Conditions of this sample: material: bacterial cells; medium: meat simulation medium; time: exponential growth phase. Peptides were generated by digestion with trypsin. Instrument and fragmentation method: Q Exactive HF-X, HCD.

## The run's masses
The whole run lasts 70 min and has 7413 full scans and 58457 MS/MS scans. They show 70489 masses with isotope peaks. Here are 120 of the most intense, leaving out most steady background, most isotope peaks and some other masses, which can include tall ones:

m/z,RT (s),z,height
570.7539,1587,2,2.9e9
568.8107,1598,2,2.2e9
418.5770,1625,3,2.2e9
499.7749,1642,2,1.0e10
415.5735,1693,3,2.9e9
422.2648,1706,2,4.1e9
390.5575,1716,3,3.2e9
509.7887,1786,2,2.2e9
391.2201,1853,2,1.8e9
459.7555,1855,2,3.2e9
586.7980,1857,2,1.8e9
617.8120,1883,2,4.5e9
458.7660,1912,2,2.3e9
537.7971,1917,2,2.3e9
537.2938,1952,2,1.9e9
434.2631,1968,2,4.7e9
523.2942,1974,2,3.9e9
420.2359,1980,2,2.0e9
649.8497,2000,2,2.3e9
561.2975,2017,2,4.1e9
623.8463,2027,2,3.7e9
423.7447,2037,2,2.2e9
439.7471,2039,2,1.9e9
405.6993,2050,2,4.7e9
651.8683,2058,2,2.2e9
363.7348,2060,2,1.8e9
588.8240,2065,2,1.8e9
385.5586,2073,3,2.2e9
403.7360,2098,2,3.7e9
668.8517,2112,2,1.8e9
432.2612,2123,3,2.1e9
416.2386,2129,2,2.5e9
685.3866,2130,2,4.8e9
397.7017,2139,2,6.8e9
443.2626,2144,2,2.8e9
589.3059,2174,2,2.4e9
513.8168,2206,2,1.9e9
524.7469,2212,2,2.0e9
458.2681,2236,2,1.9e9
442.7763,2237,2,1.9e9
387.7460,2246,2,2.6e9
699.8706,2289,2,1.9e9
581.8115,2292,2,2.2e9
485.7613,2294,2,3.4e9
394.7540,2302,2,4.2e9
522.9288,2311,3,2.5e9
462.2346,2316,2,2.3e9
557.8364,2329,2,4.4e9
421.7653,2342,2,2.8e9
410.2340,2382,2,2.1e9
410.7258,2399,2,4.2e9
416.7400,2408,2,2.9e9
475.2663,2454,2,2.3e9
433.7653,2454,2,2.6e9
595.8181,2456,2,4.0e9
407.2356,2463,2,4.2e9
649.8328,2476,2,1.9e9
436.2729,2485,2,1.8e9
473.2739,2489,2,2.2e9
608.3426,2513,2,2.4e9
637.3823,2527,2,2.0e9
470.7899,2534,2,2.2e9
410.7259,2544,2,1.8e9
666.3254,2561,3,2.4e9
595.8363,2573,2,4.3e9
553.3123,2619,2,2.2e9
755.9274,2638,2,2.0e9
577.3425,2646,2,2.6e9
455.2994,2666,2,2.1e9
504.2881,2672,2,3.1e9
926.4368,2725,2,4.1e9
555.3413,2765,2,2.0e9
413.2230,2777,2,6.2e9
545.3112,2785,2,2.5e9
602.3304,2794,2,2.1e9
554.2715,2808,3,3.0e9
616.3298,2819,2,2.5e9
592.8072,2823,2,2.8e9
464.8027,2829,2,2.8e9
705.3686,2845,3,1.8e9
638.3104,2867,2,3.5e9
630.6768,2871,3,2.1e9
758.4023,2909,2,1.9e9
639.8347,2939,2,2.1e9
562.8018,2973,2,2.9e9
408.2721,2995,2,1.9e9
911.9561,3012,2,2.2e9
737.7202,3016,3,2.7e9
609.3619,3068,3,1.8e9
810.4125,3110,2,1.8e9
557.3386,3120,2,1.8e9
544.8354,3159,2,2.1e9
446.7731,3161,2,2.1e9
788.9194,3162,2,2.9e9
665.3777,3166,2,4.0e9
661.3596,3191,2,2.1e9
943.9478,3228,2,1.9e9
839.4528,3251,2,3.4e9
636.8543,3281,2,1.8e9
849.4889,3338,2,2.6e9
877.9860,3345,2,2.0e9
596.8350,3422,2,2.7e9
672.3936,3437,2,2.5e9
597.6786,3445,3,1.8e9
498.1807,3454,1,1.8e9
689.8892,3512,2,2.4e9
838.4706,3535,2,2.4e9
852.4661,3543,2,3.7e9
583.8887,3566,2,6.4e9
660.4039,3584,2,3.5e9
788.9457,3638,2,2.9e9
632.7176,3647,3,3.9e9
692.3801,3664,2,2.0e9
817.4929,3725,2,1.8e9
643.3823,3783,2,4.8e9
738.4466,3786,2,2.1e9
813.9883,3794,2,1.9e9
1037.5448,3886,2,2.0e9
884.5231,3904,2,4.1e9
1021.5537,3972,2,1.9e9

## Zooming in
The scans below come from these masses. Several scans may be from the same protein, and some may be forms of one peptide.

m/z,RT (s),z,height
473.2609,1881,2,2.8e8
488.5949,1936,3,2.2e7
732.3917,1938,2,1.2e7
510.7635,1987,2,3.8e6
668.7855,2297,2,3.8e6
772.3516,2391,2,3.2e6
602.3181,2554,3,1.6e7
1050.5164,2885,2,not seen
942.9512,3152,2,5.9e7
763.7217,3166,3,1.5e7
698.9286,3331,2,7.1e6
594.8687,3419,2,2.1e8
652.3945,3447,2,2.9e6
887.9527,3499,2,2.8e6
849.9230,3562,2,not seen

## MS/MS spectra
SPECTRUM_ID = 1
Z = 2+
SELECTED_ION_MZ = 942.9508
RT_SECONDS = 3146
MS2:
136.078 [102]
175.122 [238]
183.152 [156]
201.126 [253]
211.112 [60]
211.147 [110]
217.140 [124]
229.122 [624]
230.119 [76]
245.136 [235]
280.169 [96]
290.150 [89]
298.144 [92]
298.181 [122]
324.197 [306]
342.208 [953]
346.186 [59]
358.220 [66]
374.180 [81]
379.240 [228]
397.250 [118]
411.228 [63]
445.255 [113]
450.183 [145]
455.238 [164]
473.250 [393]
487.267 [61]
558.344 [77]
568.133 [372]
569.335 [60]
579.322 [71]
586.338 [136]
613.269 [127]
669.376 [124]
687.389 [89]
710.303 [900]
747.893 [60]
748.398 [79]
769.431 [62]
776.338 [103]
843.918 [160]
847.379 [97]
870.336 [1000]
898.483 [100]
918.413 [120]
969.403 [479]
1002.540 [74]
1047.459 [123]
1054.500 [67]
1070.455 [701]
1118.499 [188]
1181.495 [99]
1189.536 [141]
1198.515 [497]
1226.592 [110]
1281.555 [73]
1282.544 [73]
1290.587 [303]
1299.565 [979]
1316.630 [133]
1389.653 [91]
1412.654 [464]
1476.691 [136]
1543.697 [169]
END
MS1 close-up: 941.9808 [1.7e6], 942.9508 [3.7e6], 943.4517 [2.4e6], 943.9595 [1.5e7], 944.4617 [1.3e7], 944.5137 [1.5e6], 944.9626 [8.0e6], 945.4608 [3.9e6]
Interpretation: EVLMLTQTVC(+57.02)PYC(+57.02)DR - near certain
From: Glutaredoxin (BTBSAS_140013, A0A1D2K7X3)
Assigned peaks: imm. Y (136.078), y(1) (175.122), a(2) (201.126), b(2)-H2O (211.112), internal LM-CO (217.140), b(2) (229.122), internal TQ (230.119), internal LM (245.136), y(2) (290.150), b(3)-H2O (324.197), b(3) (342.208), internal MLT (346.186), internal LML (358.220), a(4) (445.255), y(3) (450.183), b(4)-H2O (455.238), b(4) (473.250), a(5) (558.344), b(5) (586.338), b(6)-H2O (669.376), b(6) (687.389), y(5) (710.303), y(6) (870.336), b(8)-H2O (898.483), y(7) (969.403), y(8) (1070.455), y(9)-NH3 (1181.495), y(9) (1198.515), y(10)-H2O (1281.555), y(10)-NH3 (1282.544), y(10) (1299.565), y(11) (1412.654), y(12) (1543.697)

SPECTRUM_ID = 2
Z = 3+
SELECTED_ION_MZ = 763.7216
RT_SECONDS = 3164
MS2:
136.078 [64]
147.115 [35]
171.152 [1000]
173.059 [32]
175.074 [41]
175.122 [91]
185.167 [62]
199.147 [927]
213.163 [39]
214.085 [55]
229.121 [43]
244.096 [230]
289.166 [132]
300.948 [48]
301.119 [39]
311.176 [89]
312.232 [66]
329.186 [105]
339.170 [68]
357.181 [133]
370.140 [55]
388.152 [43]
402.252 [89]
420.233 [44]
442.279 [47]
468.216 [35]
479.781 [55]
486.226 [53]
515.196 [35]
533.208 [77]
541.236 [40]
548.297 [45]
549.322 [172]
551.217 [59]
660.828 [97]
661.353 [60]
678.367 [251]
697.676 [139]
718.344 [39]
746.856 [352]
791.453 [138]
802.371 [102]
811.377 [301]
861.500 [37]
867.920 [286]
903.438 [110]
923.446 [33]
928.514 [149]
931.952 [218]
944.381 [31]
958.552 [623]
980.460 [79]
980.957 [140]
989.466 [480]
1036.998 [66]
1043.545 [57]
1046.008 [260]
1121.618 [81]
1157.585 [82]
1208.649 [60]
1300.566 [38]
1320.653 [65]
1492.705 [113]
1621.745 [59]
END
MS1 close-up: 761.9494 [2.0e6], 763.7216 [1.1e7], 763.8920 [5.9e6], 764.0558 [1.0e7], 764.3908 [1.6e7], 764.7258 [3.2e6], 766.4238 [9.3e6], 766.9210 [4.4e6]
Interpretation: VVLN(+0.98)GALEGDYNDHIEFINR - near certain
From: Glutaredoxin (BTBSAS_140013, A0A1D2K7X3)
Assigned peaks: imm. Y (136.078), a(2) (171.152), internal N(+0.98)G (173.059), y(1) (175.122), internal VL-CO (185.167), b(2) (199.147), internal VL (213.163), internal LN(+0.98) (229.121), internal N(+0.98)GA (244.096), y(2) (289.166), b(3) (312.232), internal LN(+0.98)GA (357.181), y(3) (402.252), y(4) (549.322), y(10)²⁺ (660.828), y(5) (678.367), y(18)³⁺ (697.676), y(11)²⁺ (718.344), y(12)²⁺ (746.856), y(6) (791.453), y(13)-H2O²⁺ (802.371), y(13)²⁺ (811.377), y(14)²⁺ (867.920), y(15)²⁺ (903.438), y(16)-NH3²⁺ (923.446), y(7) (928.514), y(16)²⁺ (931.952), y(17)-H2O²⁺ (980.460), y(17)-NH3²⁺ (980.957), y(17)²⁺ (989.466), y(18)-H2O²⁺ (1036.998), y(8) (1043.545), y(18)²⁺ (1046.008), y(9) (1157.585), y(10) (1320.653), y(12) (1492.705), y(13) (1621.745)

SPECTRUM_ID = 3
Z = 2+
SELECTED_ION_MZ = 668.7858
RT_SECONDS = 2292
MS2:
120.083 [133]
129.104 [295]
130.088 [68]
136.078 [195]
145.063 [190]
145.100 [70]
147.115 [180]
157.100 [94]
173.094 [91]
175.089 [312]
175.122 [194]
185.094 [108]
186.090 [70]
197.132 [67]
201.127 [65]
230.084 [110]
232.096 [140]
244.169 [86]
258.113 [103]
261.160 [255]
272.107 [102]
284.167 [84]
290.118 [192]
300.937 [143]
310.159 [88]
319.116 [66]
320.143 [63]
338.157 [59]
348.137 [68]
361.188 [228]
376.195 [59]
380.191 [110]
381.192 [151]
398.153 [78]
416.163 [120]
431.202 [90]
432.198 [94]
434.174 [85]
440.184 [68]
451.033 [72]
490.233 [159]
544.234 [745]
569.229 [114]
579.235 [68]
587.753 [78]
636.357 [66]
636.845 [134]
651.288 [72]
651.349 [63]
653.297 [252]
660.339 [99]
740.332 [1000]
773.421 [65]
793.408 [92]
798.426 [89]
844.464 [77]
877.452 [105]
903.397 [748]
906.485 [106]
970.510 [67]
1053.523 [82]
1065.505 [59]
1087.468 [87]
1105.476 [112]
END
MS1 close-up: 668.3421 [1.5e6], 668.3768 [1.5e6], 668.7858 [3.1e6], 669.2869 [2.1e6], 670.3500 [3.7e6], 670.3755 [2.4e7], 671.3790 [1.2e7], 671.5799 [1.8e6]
Interpretation: SGSW(+15.99)YSYEGER - very likely
From: Protein RecA (recA, A0A1D2LR48)
Assigned peaks: imm. Y (136.078), b(2) (145.063), y(1) (175.122), b(3) (232.096), internal SW(+15.99)-H2O (272.107), internal SW(+15.99) (290.118), y(3) (361.188), b(4)-H2O (416.163), b(4) (434.174), y(4) (490.233), y(8)-H2O²⁺ (544.234), y(9)-H2O²⁺ (587.753), y(5) (653.297), y(6) (740.332), y(7) (903.397), y(8)-H2O (1087.468), y(8) (1105.476)

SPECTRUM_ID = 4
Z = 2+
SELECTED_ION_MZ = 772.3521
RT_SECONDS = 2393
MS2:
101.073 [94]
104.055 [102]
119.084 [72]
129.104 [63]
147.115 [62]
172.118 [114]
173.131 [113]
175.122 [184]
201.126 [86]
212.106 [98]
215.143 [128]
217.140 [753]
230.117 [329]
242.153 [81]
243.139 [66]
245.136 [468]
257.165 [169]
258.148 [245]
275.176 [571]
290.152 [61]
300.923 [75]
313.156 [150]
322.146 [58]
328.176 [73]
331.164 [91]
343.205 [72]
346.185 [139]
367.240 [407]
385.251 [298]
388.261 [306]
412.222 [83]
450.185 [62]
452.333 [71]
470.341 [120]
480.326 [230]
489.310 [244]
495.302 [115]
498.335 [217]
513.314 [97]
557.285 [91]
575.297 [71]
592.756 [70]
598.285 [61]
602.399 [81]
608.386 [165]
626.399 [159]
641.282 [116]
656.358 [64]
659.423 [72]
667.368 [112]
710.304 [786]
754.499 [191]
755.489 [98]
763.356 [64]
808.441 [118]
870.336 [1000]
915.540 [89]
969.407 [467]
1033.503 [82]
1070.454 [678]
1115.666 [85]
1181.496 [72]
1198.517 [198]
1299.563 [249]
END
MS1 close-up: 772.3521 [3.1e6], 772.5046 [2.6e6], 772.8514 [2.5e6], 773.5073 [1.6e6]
Compared with scan 1, this peptide measures about 341.20 Da lighter. Shared peaks include scan 1's y(2), y(3), y(5), y(6), y(7), y(8), y(9) and y(10). Moved by the same mass: that scan's b(5) to 245.136 (b(2) here), b(6) to 346.185 (b(3) here).
Interpretation: MLTQTVC(+57.02)PYC(+57.02)DR - near certain
From: Glutaredoxin (BTBSAS_140013, A0A1D2K7X3)
Assigned peaks: imm. Q (101.073), imm. M (104.055), internal TV-CO (173.131), y(1) (175.122), internal TV (201.126), internal TQ-H2O (212.106), internal LT (215.143), a(2) (217.140), internal TQ (230.117), b(2) (245.136), y(2) (290.152), internal TQT-H2O (313.156), b(3)-H2O (328.176), internal TQT (331.164), internal LTQ (343.205), b(3) (346.185), y(3) (450.185), b(5)-H2O (557.285), b(5) (575.297), y(10)-H2O²⁺ (641.282), b(6)-H2O (656.358), y(5) (710.304), y(6) (870.336), y(7) (969.407), y(8) (1070.454), y(9)-NH3 (1181.496), y(9) (1198.517), y(10) (1299.563)

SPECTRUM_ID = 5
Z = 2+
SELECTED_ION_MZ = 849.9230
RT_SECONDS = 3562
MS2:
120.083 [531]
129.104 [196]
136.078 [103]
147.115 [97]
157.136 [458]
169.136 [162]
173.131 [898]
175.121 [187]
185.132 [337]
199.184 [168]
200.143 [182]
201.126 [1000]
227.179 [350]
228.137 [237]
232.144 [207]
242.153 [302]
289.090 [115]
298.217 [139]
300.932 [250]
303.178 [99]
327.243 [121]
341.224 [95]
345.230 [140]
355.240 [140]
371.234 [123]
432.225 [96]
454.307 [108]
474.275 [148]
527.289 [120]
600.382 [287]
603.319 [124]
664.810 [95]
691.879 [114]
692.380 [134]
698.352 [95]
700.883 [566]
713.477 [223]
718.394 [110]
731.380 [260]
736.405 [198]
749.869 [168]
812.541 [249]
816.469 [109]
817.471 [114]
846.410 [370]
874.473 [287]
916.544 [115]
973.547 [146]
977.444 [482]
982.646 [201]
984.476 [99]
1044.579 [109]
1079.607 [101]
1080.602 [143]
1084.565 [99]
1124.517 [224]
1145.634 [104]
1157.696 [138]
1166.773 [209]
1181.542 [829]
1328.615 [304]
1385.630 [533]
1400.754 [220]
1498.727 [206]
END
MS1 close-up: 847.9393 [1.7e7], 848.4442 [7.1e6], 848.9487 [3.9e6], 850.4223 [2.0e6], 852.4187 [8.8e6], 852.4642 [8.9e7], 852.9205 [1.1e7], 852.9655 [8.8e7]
Interpretation: TVLGFGFMDQEELGR - near certain
From: Putative transcriptional regulator (BTBSAS_20008, A0A1D2KS64)
Assigned peaks: imm. F (120.083), a(2) (173.131), y(1) (175.121), b(2) (201.126), y(2) (232.144), y(3) (345.230), b(4) (371.234), y(4) (474.275), y(5) (603.319), y(11)²⁺ (664.810), y(6) (731.380), y(13)²⁺ (749.869), y(7) (846.410), y(8) (977.444), y(9) (1124.517), y(10) (1181.542), y(11) (1328.615), y(12) (1385.630), y(13) (1498.727)

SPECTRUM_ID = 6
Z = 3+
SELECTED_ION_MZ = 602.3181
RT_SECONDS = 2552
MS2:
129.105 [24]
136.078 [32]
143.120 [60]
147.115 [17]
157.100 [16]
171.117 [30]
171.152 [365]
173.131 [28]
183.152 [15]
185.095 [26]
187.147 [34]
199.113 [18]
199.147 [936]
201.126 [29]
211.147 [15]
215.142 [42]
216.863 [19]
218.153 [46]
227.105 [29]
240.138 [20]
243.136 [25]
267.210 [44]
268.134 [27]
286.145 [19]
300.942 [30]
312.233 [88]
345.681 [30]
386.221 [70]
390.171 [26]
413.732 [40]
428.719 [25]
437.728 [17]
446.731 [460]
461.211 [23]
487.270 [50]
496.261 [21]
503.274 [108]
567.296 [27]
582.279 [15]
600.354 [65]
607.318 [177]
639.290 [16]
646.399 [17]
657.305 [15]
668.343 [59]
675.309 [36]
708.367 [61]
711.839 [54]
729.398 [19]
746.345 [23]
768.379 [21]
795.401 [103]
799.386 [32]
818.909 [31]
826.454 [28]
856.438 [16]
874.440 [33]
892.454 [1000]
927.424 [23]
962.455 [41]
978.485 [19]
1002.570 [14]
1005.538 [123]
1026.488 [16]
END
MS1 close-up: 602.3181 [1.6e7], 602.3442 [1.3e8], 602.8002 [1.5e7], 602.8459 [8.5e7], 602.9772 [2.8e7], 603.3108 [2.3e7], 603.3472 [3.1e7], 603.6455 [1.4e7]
Interpretation: EKVGVM(+15.99)FGNPEITPGGR with an M+1 precursor - likely
From: Protein RecA (recA, A0A1D2LR48), if the peptide is right
Assigned peaks: b(4)-NH3²⁺ (199.113), b(2)-H2O (240.138), y(4) (386.221), y(8)²⁺ (413.732), y(5) (487.270), y(6) (600.354), y(7) (729.398), y(8) (826.454), b(9) (978.485)

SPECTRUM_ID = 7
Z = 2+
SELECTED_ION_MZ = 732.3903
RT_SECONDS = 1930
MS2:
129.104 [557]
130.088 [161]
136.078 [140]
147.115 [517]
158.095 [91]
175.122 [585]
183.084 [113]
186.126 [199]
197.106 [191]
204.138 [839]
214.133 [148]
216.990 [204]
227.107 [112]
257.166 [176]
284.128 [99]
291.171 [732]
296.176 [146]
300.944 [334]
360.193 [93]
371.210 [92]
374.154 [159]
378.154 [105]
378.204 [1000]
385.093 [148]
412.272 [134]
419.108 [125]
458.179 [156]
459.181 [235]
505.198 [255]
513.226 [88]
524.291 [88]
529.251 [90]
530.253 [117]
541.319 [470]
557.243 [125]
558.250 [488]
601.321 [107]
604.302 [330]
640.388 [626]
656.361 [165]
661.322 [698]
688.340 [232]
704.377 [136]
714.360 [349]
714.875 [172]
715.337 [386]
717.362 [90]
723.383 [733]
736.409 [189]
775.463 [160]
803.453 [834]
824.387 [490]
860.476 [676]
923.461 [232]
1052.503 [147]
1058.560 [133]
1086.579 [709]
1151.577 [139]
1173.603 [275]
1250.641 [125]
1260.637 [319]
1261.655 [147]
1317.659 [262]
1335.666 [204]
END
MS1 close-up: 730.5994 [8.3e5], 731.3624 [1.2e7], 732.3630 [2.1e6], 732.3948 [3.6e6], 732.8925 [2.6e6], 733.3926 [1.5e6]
Interpretation: GRVVEVYGPESSGK - near certain
From: Protein RecA (recA, A0A1D2LR48)
Assigned peaks: y(1)-H2O (129.104), y(1)-NH3 (130.088), imm. Y (136.078), y(1) (147.115), y(2)-H2O (186.126), b(2)-NH3 (197.106), y(2) (204.138), b(2) (214.133), internal PE (227.107), internal GPE (284.128), y(3) (291.171), b(3)-NH3 (296.176), y(4)-H2O (360.193), y(4) (378.204), b(4) (412.272), b(5)-NH3 (524.291), b(5) (541.319), y(6) (604.302), b(6) (640.388), y(7) (661.322), precursor-H2O²⁺ (723.383), a(7) (775.463), b(7) (803.453), y(8) (824.387), b(8) (860.476), y(9) (923.461), y(10) (1052.503), b(10) (1086.579), y(11) (1151.577), b(11) (1173.603), y(12) (1250.641), b(12) (1260.637), b(13) (1317.659)

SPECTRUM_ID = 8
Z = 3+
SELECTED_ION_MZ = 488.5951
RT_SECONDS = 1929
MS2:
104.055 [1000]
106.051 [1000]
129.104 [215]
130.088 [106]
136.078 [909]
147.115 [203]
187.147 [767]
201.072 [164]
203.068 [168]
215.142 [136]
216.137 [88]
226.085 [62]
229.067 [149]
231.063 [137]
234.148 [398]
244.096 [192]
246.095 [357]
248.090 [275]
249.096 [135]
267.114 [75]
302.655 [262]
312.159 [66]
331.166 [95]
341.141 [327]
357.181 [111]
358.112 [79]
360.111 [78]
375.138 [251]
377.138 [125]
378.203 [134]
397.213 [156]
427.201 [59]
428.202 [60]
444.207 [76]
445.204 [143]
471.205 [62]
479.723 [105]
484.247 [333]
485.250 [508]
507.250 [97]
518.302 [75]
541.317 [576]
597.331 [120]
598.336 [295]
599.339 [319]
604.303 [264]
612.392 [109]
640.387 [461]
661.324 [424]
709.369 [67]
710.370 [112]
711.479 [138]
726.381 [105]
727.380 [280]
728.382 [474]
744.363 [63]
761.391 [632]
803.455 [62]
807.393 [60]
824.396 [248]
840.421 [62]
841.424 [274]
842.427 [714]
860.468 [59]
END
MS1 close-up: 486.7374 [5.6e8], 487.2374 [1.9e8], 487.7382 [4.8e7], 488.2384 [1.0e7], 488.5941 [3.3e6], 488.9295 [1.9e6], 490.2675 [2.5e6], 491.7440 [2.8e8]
Same neutral mass as scan 7, in a different charge state and at about the same time. The peaks in common include scan 7's b(6), b(7), b(8), y(1), y(4), y(6), y(7) and y(8).
Interpretation: GRVVEVYGPESSGK - near certain
From: Protein RecA (recA, A0A1D2LR48)
Assigned peaks: y(1)-H2O (129.104), y(1)-NH3 (130.088), imm. Y (136.078), y(1) (147.115), y(6)²⁺ (302.655), y(7)²⁺ (331.166), y(4) (378.203), y(5) (507.250), b(5) (541.317), y(6) (604.303), a(6) (612.392), b(6) (640.387), y(7) (661.324), b(7) (803.455), y(8) (824.396), b(8) (860.468)

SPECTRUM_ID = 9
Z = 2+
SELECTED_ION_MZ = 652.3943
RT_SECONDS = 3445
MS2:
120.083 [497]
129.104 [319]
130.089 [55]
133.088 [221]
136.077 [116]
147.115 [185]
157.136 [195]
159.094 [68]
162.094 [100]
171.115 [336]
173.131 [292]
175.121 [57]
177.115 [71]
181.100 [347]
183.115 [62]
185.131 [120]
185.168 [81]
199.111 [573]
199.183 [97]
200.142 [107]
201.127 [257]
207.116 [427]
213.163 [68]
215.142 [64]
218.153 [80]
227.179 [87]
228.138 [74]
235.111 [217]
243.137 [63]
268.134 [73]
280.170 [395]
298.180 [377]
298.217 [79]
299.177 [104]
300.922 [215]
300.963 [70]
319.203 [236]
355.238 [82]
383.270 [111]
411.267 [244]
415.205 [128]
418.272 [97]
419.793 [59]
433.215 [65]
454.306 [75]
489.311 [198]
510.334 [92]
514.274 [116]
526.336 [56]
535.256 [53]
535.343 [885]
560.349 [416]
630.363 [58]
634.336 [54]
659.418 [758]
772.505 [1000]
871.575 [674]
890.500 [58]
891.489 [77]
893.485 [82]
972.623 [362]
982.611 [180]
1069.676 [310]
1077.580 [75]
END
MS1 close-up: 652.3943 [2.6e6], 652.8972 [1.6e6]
Interpretation: FSPTVIVAAVTAK - near certain
From: mRNA interferase (ndoA, A0A1D2LP07)
Assigned peaks: imm. F (120.083), y(1)-H2O (129.104), y(1)-NH3 (130.089), y(1) (147.115), internal VA (171.115), internal PT-H2O (181.100), internal VI-CO (185.168), internal PT (199.111), y(2)-H2O (200.142), y(2)-NH3 (201.127), a(2) (207.116), internal VI (213.163), y(2) (218.153), b(2) (235.111), internal PTV-H2O (280.170), internal PTV (298.180), y(3) (319.203), internal IVAA (355.238), internal VIVA (383.270), internal PTVI (411.267), b(4)-H2O (415.205), y(4) (418.272), b(4) (433.215), y(5) (489.311), internal PTVIV (510.334), b(5)-H2O (514.274), y(11)-H2O²⁺ (526.336), y(11)²⁺ (535.343), y(6) (560.349), y(7) (659.418), y(8) (772.505), y(9) (871.575), y(10) (972.623), y(11) (1069.676)

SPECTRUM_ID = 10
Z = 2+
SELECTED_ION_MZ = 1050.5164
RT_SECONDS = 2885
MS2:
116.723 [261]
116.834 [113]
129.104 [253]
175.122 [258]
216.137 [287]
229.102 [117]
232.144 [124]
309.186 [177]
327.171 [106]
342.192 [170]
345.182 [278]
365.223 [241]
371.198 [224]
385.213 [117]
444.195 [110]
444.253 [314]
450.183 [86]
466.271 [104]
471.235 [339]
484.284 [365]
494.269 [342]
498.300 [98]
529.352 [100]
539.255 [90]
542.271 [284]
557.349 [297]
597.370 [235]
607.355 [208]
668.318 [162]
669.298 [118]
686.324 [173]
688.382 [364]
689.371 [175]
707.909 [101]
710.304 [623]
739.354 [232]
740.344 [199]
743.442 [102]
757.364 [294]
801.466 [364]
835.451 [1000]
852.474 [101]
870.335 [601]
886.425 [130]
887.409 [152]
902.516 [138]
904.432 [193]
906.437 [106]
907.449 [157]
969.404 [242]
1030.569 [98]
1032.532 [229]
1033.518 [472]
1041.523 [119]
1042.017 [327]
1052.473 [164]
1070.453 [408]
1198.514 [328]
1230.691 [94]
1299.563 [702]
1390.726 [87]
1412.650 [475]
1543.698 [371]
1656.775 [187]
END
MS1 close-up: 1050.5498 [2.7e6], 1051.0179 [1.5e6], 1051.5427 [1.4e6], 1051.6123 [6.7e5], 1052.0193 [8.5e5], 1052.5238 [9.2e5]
Relative to scan 1, the neutral mass is about 215.13 Da heavier. The peaks in common include that scan's y(5), y(6), y(7), y(8), y(9), y(10), y(11) and y(12). Moved by the same mass: scan 1's b(2) to 444.253 (b(4) here), b(4) to 688.382 (b(6) here), b(5) to 801.466 (b(7) here), b(6) to 902.516 (b(8) here).
Interpretation: SKEVLMLTQTVC(+57.02)PYC(+57.02)DR - near certain
From: Glutaredoxin (BTBSAS_140013, A0A1D2K7X3)
Assigned peaks: y(1) (175.122), b(2) (216.137), b(3)-H2O (327.171), b(3) (345.182), b(4) (444.253), y(3) (450.183), b(6) (688.382), y(5) (710.304), b(7) (801.466), y(6) (870.335), b(8) (902.516), y(7) (969.404), b(9) (1030.569), y(8) (1070.453), y(9) (1198.514), b(11) (1230.691), y(10) (1299.563), b(12) (1390.726), y(11) (1412.650), y(12) (1543.698), y(13) (1656.775)

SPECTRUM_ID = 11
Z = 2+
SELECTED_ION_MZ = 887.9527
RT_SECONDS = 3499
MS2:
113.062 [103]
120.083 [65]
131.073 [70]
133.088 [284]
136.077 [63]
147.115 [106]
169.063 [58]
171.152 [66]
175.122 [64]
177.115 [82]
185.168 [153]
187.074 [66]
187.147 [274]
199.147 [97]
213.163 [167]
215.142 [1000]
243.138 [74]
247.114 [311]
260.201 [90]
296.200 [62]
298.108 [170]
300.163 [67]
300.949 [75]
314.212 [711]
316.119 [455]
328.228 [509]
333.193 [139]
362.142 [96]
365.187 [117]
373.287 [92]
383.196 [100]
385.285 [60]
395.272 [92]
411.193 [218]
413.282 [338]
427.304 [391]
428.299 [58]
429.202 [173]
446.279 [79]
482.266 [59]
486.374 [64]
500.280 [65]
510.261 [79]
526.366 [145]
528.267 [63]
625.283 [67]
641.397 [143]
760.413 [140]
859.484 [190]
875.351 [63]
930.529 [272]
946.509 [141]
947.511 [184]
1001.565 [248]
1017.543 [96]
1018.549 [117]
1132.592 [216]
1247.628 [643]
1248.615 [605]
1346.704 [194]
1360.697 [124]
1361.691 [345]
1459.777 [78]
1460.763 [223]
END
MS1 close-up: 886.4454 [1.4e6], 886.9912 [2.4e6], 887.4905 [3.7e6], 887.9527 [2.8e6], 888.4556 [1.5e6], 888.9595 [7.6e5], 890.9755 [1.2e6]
Interpretation: EGELVDMAAEEDIIIK - near certain
From: Protein RecA (recA, A0A1D2LR48)
Assigned peaks: y(1) (147.115), b(2)-H2O (169.063), b(2) (187.074), y(2) (260.201), b(3)-H2O (298.108), b(3) (316.119), y(3) (373.287), b(4)-H2O (411.193), b(4) (429.202), y(4) (486.374), a(5) (500.280), b(5)-H2O (510.261), b(5) (528.267), b(6)-H2O (625.283), y(7) (859.484), y(8) (930.529), y(9) (1001.565), y(10) (1132.592), y(11) (1247.628), y(12) (1346.704), y(13) (1459.777)
Apparently also in the isolation window: TLVVIDDASVNAEISAR/2 at m/z 886.98, with y(1) (175.122), b(2) (215.142), b(3) (314.212), y(3) (333.193), b(4) (413.282), y(4) (446.279), b(5) (526.366), b(6) (641.397), y(9) (946.509), y(10) (1017.543)

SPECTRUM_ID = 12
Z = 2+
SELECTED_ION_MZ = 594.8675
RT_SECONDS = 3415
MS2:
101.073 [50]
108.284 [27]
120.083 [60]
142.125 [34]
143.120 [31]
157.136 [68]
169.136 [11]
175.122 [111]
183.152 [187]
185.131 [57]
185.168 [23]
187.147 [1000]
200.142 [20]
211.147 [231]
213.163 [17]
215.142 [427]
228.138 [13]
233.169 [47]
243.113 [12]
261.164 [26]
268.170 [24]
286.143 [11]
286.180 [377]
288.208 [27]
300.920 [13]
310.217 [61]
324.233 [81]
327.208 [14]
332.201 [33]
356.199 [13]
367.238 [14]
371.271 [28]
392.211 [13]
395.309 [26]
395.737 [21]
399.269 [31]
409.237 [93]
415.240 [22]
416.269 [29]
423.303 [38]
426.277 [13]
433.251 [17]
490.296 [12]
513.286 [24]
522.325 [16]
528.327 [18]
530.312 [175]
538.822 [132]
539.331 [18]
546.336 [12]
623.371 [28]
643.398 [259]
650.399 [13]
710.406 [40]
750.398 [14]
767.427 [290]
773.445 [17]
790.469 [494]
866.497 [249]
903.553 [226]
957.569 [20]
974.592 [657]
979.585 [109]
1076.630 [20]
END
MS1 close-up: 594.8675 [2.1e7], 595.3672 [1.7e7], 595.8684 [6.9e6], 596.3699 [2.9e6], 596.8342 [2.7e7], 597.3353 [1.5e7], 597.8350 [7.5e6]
Interpretation: TIALFINQIR - very likely
From: Protein RecA (recA, A0A1D2LR48)
Assigned peaks: imm. Q (101.073), imm. F (120.083), internal IA-CO (157.136), y(1) (175.122), internal IA (185.131), a(2) (187.147), internal IN-CO (200.142), b(2) (215.142), internal IN (228.138), internal LF-CO (233.169), internal NQ (243.113), internal LF (261.164), b(3)-H2O (268.170), b(3) (286.180), y(2) (288.208), internal ALF (332.201), internal INQ (356.199), a(4) (371.271), y(6)²⁺ (395.737), b(4) (399.269), y(3) (416.269), y(4)-NH3 (513.286), b(5)-H2O (528.327), y(4) (530.312), b(5) (546.336), y(5) (643.398), y(6)-NH3 (773.445), y(6) (790.469), y(7) (903.553), y(8)-NH3 (957.569), y(8) (974.592)

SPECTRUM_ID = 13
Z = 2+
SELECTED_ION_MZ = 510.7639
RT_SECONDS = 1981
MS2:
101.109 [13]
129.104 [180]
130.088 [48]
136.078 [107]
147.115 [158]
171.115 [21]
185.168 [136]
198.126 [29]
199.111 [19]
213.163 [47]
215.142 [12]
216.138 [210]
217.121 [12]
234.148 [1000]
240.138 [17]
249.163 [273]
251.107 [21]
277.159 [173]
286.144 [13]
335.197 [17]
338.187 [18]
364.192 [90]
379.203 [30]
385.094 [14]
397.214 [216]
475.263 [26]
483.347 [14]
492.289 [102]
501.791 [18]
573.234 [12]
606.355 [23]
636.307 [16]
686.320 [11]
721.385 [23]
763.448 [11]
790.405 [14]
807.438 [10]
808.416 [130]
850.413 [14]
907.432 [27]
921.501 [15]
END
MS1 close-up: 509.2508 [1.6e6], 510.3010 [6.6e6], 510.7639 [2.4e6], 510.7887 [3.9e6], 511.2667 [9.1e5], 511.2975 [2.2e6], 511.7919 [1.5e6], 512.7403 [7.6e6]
Interpretation: LGDVMQTEK - very likely
From: Putative transcriptional regulator (BTBSAS_20008, A0A1D2KS64)
Assigned peaks: imm. K (101.109), y(1)-H2O (129.104), y(1)-NH3 (130.088), y(1) (147.115), b(2) (171.115), b(3) (286.144), y(5) (636.307), y(7) (850.413), y(8) (907.432)

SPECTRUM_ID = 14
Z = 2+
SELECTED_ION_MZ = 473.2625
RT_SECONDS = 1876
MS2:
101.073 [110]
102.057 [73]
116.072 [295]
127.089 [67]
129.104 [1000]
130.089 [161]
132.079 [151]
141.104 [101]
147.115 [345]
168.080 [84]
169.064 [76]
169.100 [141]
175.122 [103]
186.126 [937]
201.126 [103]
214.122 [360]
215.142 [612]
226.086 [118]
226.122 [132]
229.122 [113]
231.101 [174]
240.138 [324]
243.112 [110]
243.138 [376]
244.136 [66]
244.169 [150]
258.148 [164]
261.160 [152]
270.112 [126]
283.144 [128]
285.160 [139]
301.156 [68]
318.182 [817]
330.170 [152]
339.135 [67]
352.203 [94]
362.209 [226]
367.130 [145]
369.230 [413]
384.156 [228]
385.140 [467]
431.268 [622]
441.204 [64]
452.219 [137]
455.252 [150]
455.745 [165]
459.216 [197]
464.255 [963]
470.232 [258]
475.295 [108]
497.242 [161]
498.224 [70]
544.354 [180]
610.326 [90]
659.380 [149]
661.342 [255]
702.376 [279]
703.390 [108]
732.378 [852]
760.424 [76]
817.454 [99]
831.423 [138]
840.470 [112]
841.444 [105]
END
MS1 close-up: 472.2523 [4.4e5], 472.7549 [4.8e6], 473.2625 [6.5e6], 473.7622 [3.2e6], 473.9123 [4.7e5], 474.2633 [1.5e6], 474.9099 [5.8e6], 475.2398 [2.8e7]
Interpretation: QGTDIIGNK - near certain
From: Protein RecA (recA, A0A1D2LR48)
Assigned peaks: a(1) (101.073), y(1)-H2O (129.104), y(1)-NH3 (130.089), y(1) (147.115), b(2)-H2O (168.080), b(2)-NH3 (169.064), y(2)-NH3 (244.136), y(2) (261.160), b(3)-NH3 (270.112), y(3)-NH3 (301.156), y(3) (318.182), internal TDI (330.170), b(4)-H2O (384.156), b(4)-NH3 (385.140), y(4) (431.268), precursor-H2O²⁺ (464.255), b(5)-H2O (497.242), b(5)-NH3 (498.224), y(5) (544.354), b(6)-H2O (610.326), y(6) (659.380), y(8) (817.454)
Apparently also in the isolation window: NVAYEPPR/2 at m/z 473.25, with y(1) (175.122), b(2) (214.122), b(3) (285.160), y(3) (369.230), y(5) (661.342), y(6) (732.378)

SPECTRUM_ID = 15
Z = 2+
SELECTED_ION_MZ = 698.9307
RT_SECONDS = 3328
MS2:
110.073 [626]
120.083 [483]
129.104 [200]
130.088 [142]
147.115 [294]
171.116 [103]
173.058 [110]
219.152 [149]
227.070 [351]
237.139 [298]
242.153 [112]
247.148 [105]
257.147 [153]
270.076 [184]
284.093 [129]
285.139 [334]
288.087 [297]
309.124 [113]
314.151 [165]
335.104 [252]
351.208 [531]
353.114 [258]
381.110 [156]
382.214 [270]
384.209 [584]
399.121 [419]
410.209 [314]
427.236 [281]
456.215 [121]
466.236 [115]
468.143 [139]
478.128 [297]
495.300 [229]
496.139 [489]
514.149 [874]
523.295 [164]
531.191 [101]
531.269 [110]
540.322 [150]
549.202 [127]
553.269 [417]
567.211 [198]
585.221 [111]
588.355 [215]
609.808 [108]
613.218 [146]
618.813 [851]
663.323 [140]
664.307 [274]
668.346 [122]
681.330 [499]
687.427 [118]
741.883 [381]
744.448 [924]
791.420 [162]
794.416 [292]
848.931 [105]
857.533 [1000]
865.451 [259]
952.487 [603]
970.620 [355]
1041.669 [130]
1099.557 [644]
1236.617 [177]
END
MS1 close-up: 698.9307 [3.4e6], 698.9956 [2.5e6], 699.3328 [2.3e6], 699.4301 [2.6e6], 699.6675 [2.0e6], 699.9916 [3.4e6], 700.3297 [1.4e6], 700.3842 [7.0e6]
Interpretation: INAQIRIAQKNK - long shot; alternatively INAQIIRAQKNK - long shot
These differ by one swap of neighbours.
From: Uncharacterized protein (Q3SAX4, Carnobacterium divergens), if the peptide is right
Assigned peaks, taking the likeliest candidate: y(1)-H2O (129.104), y(1)-NH3 (130.088), y(1) (147.115), b(4)-NH3 (410.209), b(4) (427.236), b(5)-NH3 (523.295), b(5) (540.322), y(5) (588.355)

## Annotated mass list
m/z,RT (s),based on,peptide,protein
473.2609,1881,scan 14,QGTDIIGNK,recA
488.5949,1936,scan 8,GRVVEVYGPESSGK,recA
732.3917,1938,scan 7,GRVVEVYGPESSGK,recA
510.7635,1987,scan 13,LGDVMQTEK,Putative transcriptional regulator (A0A1D2KS64)
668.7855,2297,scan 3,SGSW(+15.99)YSYEGER,recA
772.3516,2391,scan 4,MLTQTVC(+57.02)PYC(+57.02)DR,Glutaredoxin (A0A1D2K7X3)
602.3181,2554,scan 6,EKVGVM(+15.99)FGNPEITPGGR with an M+1 precursor (uncertain),"recA, if the peptide is right"
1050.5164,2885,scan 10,SKEVLMLTQTVC(+57.02)PYC(+57.02)DR,Glutaredoxin (A0A1D2K7X3)
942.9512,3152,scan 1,EVLMLTQTVC(+57.02)PYC(+57.02)DR,Glutaredoxin (A0A1D2K7X3)
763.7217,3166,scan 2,VVLN(+0.98)GALEGDYNDHIEFINR,Glutaredoxin (A0A1D2K7X3)
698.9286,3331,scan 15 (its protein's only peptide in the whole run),INAQIRIAQKNK (only a guess),"Uncharacterized protein (Q3SAX4), if the peptide is right (rests on one peptide)"
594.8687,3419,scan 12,TIALFINQIR,recA
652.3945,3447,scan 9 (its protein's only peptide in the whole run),FSPTVIVAAVTAK,ndoA (rests on one peptide)
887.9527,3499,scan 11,EGELVDMAAEEDIIIK,recA
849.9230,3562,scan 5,TVLGFGFMDQEELGR,Putative transcriptional regulator (A0A1D2KS64)

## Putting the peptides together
- Scans 1, 2, 4 and 10: 4 peptides of Glutaredoxin (BTBSAS_140013, A0A1D2K7X3). These scans cover residues 2-18 and 21-40 of its 89 residues.
- Scans 3, 7, 8, 11, 12 and 14: 5 peptides of Protein RecA (recA, A0A1D2LR48). These scans cover residues 57-70, 185-194, 231-239 and 269-295 of its 350 residues. Scan 6 may belong here too.
- Scans 5 and 13: 2 peptides of Putative transcriptional regulator (BTBSAS_20008, A0A1D2KS64). These scans cover residues 39-47 and 92-106 of its 116 residues.